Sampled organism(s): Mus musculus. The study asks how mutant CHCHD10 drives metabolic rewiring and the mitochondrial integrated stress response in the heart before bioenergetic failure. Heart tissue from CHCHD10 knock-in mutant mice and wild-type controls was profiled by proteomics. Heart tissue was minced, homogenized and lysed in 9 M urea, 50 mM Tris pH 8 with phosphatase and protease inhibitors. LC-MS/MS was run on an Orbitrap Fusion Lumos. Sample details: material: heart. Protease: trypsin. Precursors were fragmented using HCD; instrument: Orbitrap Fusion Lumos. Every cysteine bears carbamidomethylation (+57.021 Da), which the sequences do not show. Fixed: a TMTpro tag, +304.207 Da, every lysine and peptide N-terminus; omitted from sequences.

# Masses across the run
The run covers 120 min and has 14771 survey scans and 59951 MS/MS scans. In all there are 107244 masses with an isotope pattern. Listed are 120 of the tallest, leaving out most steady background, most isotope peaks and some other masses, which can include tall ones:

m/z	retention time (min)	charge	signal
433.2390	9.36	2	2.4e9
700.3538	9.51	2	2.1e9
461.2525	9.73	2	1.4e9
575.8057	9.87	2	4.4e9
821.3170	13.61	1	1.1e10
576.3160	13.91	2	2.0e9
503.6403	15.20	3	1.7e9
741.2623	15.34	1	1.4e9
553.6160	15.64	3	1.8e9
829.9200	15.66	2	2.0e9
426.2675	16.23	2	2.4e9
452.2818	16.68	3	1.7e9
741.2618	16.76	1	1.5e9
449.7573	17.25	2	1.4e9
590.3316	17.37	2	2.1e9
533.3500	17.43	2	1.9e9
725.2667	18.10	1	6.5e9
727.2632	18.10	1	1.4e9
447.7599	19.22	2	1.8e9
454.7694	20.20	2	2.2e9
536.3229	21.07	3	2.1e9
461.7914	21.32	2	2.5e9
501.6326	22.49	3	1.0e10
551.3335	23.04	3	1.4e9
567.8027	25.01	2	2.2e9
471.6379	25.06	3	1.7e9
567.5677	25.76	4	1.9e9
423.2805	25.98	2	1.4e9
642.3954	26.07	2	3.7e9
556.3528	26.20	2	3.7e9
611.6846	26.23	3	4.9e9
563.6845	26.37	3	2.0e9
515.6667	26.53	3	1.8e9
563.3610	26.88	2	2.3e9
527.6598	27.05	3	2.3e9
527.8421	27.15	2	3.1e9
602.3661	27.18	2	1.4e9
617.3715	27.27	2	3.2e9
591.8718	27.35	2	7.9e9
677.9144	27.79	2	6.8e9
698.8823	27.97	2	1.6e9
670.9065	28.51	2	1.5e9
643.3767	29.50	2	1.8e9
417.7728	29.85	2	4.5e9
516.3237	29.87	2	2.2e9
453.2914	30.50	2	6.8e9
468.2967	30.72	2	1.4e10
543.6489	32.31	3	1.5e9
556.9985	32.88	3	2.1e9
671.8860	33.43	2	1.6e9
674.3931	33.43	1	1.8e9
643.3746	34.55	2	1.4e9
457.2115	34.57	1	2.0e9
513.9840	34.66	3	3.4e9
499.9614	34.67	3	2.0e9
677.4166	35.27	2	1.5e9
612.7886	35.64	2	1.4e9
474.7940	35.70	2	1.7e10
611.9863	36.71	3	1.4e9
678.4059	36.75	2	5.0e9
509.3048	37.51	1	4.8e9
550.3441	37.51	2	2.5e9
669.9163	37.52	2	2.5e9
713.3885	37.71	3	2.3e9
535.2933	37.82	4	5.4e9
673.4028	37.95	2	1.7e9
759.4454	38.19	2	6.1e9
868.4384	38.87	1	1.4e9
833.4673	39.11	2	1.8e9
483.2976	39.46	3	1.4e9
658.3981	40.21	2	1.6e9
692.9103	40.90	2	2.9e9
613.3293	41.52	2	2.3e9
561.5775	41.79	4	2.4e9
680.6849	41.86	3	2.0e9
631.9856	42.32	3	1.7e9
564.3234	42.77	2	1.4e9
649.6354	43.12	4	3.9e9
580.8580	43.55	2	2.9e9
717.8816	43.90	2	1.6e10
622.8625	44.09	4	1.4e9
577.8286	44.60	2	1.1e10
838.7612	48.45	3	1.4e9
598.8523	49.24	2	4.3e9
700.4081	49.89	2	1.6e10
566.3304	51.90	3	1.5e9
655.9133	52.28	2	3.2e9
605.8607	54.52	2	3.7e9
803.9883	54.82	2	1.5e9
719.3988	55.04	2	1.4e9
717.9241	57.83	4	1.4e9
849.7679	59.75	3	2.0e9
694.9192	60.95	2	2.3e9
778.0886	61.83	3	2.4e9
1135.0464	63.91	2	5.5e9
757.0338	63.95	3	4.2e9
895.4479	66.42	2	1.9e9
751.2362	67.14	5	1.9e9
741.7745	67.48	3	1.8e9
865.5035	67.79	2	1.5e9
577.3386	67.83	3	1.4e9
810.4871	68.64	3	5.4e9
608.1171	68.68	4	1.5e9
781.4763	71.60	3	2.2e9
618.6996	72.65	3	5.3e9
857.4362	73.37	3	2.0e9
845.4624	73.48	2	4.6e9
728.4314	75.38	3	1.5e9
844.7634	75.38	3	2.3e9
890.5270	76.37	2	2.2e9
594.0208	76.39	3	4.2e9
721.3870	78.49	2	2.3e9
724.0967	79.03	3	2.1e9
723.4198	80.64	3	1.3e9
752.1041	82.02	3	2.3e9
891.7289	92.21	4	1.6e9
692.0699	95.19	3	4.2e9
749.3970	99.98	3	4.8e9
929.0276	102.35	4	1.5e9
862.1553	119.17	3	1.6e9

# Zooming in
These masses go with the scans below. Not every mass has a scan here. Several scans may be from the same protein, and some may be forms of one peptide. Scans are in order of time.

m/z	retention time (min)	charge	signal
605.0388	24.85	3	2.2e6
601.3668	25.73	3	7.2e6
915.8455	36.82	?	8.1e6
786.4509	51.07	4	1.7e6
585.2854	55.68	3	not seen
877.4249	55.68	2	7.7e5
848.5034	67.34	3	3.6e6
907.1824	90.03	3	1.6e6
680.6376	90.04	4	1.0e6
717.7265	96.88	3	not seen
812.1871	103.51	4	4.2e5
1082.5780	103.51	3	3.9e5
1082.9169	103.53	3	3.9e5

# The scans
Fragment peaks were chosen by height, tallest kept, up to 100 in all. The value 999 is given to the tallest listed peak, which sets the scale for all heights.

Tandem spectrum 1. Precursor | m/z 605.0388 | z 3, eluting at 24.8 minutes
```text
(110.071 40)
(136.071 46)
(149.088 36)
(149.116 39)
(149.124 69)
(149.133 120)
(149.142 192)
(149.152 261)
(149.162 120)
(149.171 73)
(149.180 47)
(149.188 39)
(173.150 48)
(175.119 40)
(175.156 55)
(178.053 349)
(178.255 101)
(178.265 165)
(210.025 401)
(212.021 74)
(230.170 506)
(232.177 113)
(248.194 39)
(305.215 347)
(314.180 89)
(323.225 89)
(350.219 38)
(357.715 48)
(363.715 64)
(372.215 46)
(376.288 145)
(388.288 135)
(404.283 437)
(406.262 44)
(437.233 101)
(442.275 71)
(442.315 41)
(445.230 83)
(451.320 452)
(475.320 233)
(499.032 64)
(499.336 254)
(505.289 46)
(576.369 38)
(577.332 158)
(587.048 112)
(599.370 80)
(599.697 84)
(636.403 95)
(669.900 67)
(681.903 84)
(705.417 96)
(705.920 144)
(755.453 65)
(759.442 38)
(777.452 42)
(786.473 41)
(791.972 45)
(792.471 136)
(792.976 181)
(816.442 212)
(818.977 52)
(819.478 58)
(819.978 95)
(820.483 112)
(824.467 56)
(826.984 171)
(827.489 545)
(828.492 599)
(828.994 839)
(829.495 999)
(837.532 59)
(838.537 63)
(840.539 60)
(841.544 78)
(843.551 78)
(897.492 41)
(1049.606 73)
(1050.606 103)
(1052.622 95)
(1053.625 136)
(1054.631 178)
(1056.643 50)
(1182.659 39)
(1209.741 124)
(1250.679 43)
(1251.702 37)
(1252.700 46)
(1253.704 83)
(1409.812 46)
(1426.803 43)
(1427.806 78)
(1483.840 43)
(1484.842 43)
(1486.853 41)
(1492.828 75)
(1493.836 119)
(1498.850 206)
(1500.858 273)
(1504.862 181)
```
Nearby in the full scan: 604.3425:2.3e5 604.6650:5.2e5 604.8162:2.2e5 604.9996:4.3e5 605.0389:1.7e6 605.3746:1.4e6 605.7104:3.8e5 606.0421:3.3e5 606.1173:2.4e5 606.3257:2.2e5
Best match: VAEPDNKK - firm, 99%
Protein: DNA topoisomerase 1 (Top1, Q04750)
Fragment ions:
- 305.215: cleaved tag
- 376.288: a(1)
- 404.283: b(1)
- 442.315: y(2)++
- 451.320: y(1)
- 475.320: b(2)
- 499.336: y(3)++
- 576.369: a(3)
- 669.900: y(6)++
- 681.903: b(7)++
- 705.417: y(7)++
- 705.920: y(7)++ M+1
- 816.442: b(5)
- 1209.741: y(5)
- 1409.812: y(7)

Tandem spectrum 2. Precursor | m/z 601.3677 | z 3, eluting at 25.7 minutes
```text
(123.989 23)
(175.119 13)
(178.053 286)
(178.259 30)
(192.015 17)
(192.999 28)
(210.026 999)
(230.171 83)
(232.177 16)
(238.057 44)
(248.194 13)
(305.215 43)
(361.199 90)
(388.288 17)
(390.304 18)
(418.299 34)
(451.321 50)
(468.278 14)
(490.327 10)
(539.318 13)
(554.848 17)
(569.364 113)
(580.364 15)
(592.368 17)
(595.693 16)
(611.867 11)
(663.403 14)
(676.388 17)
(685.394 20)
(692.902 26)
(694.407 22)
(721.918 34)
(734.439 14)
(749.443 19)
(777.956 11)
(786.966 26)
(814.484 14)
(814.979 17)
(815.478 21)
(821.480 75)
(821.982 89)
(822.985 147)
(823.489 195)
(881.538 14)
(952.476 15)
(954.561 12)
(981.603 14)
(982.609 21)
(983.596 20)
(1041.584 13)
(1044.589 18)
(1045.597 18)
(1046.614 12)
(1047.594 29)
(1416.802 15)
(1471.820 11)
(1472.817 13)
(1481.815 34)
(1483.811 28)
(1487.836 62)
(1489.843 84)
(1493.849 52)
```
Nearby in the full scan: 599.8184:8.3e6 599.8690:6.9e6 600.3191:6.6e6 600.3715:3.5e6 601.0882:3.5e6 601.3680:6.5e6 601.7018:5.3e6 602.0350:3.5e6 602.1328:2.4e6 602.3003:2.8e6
Best match: IKEENEK - good, 85%; alternatively another sequence or form - speculative, 15%
Protein: DNA topoisomerase 1 (Top1, Q04750) (or a close relative)
Fragment ions:
- 305.215: cleaved tag
- 390.304: a(1)
- 418.299: b(1)
- 451.321: y(1)
- 490.327: b(3)++
- 554.848: b(4)++
- 580.364: y(2)
- 595.693: precursor-NH3+++
- 611.867: b(5)++
- 676.388: b(6)++
- 692.902: y(6)++
- 694.407: y(3)

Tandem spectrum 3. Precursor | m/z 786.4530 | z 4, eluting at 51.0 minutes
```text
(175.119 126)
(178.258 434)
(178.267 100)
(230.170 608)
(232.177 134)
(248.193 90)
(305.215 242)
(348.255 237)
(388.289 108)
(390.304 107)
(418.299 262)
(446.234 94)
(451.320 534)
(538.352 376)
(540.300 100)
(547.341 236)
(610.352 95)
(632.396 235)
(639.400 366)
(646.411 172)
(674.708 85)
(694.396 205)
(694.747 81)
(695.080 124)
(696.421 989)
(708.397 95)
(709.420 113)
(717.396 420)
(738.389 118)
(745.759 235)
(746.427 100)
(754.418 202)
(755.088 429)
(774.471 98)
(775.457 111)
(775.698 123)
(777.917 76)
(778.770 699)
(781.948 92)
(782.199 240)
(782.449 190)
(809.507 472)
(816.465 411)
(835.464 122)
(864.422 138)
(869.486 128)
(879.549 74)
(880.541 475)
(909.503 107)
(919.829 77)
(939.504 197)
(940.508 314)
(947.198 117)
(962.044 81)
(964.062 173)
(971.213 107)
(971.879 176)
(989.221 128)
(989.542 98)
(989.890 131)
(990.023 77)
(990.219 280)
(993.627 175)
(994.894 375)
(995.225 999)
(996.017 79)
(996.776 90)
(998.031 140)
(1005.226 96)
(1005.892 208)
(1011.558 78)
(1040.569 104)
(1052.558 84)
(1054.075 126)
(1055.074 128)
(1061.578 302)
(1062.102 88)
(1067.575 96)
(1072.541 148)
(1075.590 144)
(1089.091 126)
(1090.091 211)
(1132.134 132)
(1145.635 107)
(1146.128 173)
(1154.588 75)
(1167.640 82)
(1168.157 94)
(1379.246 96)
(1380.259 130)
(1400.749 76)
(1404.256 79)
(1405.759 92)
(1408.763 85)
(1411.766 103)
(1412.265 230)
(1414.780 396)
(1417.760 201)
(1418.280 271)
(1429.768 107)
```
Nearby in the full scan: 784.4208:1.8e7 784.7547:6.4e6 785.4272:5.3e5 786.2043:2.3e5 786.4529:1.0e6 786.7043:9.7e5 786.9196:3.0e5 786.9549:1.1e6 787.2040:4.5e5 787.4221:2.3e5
Best match: LEVQATDREENKQIALGTSK - firm, 99%
Protein: DNA topoisomerase 1 (Top1, Q04750)
Fragment ions:
- 305.215: cleaved tag
- 390.304: a(1)
- 418.299: b(1)
- 451.320: y(1)
- 538.352: y(2)
- 547.341: b(2)
- 639.400: y(3)
- 646.411: b(3)
- 674.708: b(12)+++
- 694.747: y(13)+++
- 695.080: y(13)+++ M+1
- 696.421: y(4)
- 717.396: b(13)+++
- 738.389: b(10)++
- 755.088: b(14)+++
- 774.471: b(4)
- 778.770: b(15)+++
- 781.948: precursor-H2O++++
- 782.199: precursor-NH3++++
- 782.449: precursor-NH3++++ M+1
- 809.507: y(5)
- 816.465: b(16)+++
- 835.464: b(17)+++
- 880.541: y(6)
- 993.627: y(7)
- 1011.558: b(12)++
- 1061.578: b(7)
- 1075.590: b(13)++
- 1132.134: b(14)++
- 1167.640: b(15)++

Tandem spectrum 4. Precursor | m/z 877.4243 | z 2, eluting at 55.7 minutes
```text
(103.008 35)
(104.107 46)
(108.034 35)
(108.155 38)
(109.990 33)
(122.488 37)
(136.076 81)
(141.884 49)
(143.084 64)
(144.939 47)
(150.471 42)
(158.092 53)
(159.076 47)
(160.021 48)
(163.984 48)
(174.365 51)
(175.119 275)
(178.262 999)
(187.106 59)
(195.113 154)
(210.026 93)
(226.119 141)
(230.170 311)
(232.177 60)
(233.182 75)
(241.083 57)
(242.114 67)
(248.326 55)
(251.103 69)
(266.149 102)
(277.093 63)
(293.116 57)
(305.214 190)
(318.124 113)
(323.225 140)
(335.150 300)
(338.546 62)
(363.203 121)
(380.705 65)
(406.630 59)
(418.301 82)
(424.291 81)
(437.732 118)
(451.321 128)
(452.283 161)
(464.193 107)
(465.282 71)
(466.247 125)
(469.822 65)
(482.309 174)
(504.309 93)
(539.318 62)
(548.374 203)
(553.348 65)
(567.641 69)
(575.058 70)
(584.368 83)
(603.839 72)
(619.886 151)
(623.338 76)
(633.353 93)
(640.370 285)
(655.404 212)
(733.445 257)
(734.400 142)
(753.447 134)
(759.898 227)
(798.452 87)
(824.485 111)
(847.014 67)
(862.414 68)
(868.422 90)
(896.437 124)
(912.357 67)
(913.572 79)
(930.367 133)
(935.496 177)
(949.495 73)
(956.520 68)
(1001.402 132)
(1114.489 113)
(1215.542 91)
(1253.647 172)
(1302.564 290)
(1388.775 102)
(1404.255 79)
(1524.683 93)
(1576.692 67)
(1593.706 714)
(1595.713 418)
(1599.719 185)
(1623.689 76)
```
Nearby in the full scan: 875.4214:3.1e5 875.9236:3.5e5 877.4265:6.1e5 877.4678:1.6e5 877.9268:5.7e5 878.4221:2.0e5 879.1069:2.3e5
Best match: FSTIASSYEECR - firm, 99%
Protein: Dipeptidyl peptidase 3 (Dpp3, Q99KK7)
Fragment ions:
- 136.076: immonium Y
- 158.092: y(1)-NH3
- 175.119: y(1)
- 305.214: cleaved tag
- 318.124: y(2)-NH3
- 335.150: y(2)
- 424.291: a(1)
- 452.283: b(1)
- 464.193: y(3)
- 539.318: b(2)
- 640.370: b(3)
- 753.447: b(4)
- 824.485: b(5)
- 868.422: precursor-H2O++
- 912.357: y(7)-H2O
- 930.367: y(7)
- 1001.402: y(8)
- 1114.489: y(9)
- 1215.542: y(10)
- 1302.564: y(11)

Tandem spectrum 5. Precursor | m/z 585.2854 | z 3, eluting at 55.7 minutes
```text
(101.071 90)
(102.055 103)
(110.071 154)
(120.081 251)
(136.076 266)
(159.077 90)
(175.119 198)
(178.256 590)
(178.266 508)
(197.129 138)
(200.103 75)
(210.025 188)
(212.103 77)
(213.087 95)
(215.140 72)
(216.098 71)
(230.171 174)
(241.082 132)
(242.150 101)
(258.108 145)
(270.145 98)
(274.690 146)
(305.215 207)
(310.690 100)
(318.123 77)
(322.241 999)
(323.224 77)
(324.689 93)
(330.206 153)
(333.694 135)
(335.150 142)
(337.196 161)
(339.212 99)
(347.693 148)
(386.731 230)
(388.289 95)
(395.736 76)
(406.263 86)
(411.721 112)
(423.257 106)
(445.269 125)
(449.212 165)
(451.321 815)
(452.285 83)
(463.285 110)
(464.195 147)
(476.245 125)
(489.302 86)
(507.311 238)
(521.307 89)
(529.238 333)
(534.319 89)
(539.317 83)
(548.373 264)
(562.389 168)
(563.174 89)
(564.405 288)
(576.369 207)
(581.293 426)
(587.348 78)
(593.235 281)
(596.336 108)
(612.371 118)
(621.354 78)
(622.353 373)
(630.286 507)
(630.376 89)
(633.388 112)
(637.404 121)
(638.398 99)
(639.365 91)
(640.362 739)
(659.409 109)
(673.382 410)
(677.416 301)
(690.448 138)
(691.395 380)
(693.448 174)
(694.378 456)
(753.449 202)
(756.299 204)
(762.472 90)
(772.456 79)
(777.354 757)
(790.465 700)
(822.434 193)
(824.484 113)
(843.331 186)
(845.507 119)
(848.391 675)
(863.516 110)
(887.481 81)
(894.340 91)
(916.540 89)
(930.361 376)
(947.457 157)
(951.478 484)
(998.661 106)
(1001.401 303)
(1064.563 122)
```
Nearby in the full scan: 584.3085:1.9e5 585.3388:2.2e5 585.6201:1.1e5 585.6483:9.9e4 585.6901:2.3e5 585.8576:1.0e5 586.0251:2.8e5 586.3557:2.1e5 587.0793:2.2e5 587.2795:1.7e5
The same neutral mass as scan 4, at another charge and at about the same time. Recurring here: scan 4's b(3), b(4), b(5), y(1), y(2), y(3), y(7) and y(8).
Best match: FSTIASSYEECR - firm, 99%
Protein: Dipeptidyl peptidase 3 (Dpp3, Q99KK7)
Fragment ions:
- 102.055: immonium E
- 120.081: immonium F
- 136.076: immonium Y
- 175.119: y(1)
- 305.215: cleaved tag
- 318.123: y(2)-NH3
- 335.150: y(2)
- 452.285: b(1)
- 464.195: y(3)
- 521.307: b(2)-H2O
- 539.317: b(2)
- 593.235: y(4)
- 612.371: a(3)
- 622.353: b(3)-H2O
- 640.362: b(3)
- 753.449: b(4)
- 756.299: y(5)
- 824.484: b(5)
- 843.331: y(6)
- 930.361: y(7)
- 1001.401: y(8)

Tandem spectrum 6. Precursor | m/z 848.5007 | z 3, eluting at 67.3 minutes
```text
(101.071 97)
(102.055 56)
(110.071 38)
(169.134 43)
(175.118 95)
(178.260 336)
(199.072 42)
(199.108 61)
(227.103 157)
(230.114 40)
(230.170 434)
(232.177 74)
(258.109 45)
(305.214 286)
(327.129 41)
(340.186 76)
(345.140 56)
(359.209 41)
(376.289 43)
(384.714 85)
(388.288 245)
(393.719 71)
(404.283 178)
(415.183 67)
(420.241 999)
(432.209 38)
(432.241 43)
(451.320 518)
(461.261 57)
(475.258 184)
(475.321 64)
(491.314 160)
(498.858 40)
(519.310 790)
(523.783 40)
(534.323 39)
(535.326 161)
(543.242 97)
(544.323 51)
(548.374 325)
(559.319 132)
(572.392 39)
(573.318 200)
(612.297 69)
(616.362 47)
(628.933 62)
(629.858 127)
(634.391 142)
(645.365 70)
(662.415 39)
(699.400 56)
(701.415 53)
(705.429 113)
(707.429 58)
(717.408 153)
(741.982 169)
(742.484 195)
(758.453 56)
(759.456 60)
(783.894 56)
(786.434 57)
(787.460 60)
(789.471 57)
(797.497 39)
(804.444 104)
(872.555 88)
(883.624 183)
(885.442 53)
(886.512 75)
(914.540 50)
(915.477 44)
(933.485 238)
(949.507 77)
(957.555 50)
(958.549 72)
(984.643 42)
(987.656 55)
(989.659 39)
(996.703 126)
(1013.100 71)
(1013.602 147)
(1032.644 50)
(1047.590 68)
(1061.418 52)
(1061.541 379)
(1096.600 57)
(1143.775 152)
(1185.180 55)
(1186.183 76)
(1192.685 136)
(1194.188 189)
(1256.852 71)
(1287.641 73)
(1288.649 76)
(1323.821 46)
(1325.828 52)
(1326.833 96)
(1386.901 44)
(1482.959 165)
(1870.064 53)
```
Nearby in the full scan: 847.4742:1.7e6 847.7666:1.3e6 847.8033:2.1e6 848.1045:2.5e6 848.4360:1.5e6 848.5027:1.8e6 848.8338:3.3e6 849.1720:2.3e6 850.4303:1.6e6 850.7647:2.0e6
Best match: DVPTSEQPELFLKK - firm, 99%
Protein: Serine/threonine-protein phosphatase 2A 56 kDa regulatory subunit epsilon isoform (Ppp2r5e, Q61151)
Fragment ions:
- 101.071: immonium Q
- 102.055: immonium E
- 199.108: internal PT
- 227.103: internal PE
- 230.114: internal EQ-CO
- 258.109: internal EQ
- 305.214: cleaved tag
- 327.129: internal SEQ-H2O
- 340.186: internal PEL
- 345.140: internal SEQ
- 415.183: internal PTSE
- 420.241: b(1)
- 451.320: y(1)
- 491.314: a(2)
- 498.858: y(3)++
- 519.310: b(2)
- 543.242: internal PTSEQ
- 572.392: y(4)++
- 616.362: b(3)
- 628.933: y(5)++
- 699.400: b(4)-H2O
- 717.408: b(4)
- 741.982: y(7)++
- 742.484: y(7)++ M+1
- 786.434: b(5)-H2O
- 797.497: y(8)-NH3++
- 804.444: b(5)
- 883.624: y(2)
- 915.477: b(6)-H2O
- 933.485: b(6)
- 996.703: y(3)
- 1013.100: y(12)++
- 1013.602: y(12)++ M+1
- 1032.644: internal PELFLK
- 1061.541: b(7)
- 1143.775: y(4)
- 1256.852: y(5)
- 1287.641: b(9)
- 1288.649: b(9) M+1
- 1482.959: y(7)
Probable co-eluting peptide: VMVATQQEM[+15.9949]MDAQLTLQQR (3+), giving y(1) 175.118, b(2) 535.326, y(4) 544.323, b(3) 634.391, y(5) 645.365, b(4) 705.429, y(6) 758.453, y(7) 886.512, y(8) 957.555

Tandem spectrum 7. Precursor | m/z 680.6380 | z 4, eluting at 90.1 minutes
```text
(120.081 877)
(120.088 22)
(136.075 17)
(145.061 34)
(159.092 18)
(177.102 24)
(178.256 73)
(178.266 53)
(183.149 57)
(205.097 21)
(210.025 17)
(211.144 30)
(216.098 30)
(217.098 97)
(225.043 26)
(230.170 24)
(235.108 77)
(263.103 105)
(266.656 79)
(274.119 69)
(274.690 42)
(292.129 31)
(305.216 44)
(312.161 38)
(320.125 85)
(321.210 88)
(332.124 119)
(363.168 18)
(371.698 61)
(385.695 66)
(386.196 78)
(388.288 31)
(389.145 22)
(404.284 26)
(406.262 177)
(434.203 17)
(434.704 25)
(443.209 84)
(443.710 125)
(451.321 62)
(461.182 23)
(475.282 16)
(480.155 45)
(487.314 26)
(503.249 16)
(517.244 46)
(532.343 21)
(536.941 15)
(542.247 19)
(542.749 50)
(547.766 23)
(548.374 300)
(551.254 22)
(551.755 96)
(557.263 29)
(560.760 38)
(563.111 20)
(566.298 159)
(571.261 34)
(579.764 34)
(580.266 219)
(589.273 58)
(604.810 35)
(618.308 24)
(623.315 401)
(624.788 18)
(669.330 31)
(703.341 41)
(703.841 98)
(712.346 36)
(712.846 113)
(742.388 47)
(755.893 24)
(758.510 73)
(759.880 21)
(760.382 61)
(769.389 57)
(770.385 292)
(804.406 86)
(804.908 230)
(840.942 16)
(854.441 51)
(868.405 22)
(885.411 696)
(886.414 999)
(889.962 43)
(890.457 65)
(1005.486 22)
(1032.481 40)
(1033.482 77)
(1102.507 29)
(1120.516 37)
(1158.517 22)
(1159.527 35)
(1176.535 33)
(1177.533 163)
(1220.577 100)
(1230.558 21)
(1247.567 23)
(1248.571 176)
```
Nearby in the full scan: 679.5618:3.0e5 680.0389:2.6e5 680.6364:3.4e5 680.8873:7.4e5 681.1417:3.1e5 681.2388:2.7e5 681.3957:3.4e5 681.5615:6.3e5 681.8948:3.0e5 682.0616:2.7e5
Best match: RGTDECAIESIAVAAIPIPK - good, 90%
Protein: Dipeptidyl peptidase 1 (Ctsc, P97821)
Fragment ions:
- 274.690: y(2)++
- 305.216: cleaved tag
- 451.321: y(1)
- 547.766: b(7)++
- 548.374: y(2)
- 703.341: b(10)-H2O++
- 712.346: b(10)++
- 758.510: y(4)
- 759.880: b(11)-H2O++
- 760.382: b(11)-NH3++
- 804.406: b(12)++

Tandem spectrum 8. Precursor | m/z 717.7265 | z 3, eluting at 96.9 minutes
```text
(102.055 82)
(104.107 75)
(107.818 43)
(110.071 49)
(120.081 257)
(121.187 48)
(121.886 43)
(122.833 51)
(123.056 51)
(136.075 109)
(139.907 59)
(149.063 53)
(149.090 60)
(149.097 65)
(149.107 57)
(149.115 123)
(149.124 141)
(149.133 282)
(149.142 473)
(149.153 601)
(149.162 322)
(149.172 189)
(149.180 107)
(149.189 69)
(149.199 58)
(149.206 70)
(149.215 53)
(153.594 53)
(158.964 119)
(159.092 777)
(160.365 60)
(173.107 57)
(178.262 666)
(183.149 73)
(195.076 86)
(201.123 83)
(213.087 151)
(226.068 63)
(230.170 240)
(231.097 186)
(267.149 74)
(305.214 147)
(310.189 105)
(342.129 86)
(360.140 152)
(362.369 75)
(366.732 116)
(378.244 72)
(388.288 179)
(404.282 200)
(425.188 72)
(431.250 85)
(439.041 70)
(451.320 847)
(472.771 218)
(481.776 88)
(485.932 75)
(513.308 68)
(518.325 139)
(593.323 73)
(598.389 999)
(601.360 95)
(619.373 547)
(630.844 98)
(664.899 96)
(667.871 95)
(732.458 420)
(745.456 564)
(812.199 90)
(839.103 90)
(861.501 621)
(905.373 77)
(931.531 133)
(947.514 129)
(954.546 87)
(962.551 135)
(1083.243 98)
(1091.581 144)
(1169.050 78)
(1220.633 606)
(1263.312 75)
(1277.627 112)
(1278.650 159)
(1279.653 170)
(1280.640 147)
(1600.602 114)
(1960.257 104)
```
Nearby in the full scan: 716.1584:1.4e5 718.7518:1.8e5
Best match: VNTLETEEWFFK - firm, 99%
Protein: Tyrosine-protein kinase Lyn (Lyn, P25911)
Fragment ions:
- 102.055: immonium E
- 120.081: immonium F
- 159.092: immonium W
- 213.087: internal ET-H2O
- 231.097: internal ET
- 305.214: cleaved tag
- 342.129: internal ETE-H2O
- 360.140: internal ETE
- 404.282: b(1)
- 451.320: y(1)
- 518.325: b(2)
- 598.389: y(2)
- 601.360: b(3)-H2O
- 619.373: b(3)
- 732.458: b(4)
- 745.456: y(3)
- 861.501: b(5)
- 931.531: y(4)
- 962.551: b(6)
- 1091.581: b(7)
- 1220.633: b(8)

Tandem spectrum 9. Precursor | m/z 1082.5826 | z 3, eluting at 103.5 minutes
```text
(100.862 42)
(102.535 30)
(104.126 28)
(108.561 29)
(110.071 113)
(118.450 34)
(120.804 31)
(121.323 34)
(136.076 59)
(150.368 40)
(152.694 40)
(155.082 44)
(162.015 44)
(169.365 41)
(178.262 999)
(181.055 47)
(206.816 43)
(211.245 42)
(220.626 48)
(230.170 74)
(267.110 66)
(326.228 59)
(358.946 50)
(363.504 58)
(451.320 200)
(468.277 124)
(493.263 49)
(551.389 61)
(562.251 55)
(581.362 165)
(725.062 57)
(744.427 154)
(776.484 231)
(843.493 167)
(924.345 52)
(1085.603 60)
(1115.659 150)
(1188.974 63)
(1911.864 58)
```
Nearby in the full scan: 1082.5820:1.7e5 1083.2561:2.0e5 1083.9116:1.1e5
Best match: YLYVLEFSDYPGIHEPLEPEVK - good, 90%
Protein: Carboxypeptidase N catalytic chain (Cpn1, Q9JJN5)
Fragment ions:
- 110.071: immonium H
- 136.076: immonium Y
- 451.320: y(1)
- 468.277: b(1)
- 581.362: b(2)
- 744.427: b(3)
- 776.484: y(4)
- 843.493: b(4)
- 1115.659: y(7)

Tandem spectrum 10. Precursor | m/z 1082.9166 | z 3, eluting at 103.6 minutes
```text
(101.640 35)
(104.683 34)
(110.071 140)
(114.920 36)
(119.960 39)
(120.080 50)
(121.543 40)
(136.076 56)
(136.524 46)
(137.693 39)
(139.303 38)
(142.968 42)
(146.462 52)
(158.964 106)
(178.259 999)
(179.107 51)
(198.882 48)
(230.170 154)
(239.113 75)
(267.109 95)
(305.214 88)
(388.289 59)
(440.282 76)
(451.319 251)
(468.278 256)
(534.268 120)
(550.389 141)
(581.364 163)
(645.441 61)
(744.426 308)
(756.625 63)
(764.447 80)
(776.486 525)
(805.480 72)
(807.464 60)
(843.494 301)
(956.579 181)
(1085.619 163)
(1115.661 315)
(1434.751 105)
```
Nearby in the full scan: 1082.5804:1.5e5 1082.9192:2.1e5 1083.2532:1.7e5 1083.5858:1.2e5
Best match: YLYVLEFSDYPGIHEPLEPEVK as its M+1 isotope - firm, 99%
Protein: Carboxypeptidase N catalytic chain (Cpn1, Q9JJN5)
Fragment ions:
- 110.071: immonium H
- 120.080: immonium F
- 136.076: immonium Y
- 239.113: internal HE-CO
- 267.109: internal HE
- 305.214: cleaved tag
- 440.282: a(1)
- 451.319: y(1)
- 468.278: b(1)
- 534.268: internal PGIHE
- 550.389: y(2)
- 581.364: b(2)
- 744.426: b(3)
- 776.486: y(4)
- 843.494: b(4)
- 956.579: b(5)
- 1085.619: b(6)
- 1115.661: y(7)
- 1434.751: b(9)

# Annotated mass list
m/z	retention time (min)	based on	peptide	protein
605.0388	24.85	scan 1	VAEPDNKK	Top1
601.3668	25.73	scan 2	IKEENEK	Top1 (or a close relative)
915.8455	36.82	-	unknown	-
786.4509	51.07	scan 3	LEVQATDREENKQIALGTSK	Top1
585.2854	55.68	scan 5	FSTIASSYEECR	Dpp3
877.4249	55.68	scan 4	FSTIASSYEECR	Dpp3
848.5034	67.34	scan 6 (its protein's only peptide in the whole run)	DVPTSEQPELFLKK	Ppp2r5e (rests on one peptide)
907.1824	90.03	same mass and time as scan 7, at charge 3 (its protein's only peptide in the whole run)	RGTDECAIESIAVAAIPIPK	Ctsc (rests on one peptide)
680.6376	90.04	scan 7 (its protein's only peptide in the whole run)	RGTDECAIESIAVAAIPIPK	Ctsc (rests on one peptide)
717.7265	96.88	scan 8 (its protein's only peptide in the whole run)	VNTLETEEWFFK	Lyn (rests on one peptide)
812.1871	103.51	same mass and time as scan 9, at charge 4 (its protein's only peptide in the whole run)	YLYVLEFSDYPGIHEPLEPEVK	Cpn1 (rests on one peptide)
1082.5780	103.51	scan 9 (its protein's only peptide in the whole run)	YLYVLEFSDYPGIHEPLEPEVK	Cpn1 (rests on one peptide)
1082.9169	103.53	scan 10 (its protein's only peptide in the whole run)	YLYVLEFSDYPGIHEPLEPEVK as its M+1 isotope	Cpn1 (rests on one peptide)

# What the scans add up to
- Scans 1, 2 and 3: 3 peptides of DNA topoisomerase 1 (Top1, Q04750). These scans cover residues 187-194, 329-335 and 703-722 of its 767 residues. 1 of the peptides could also come from a close relative.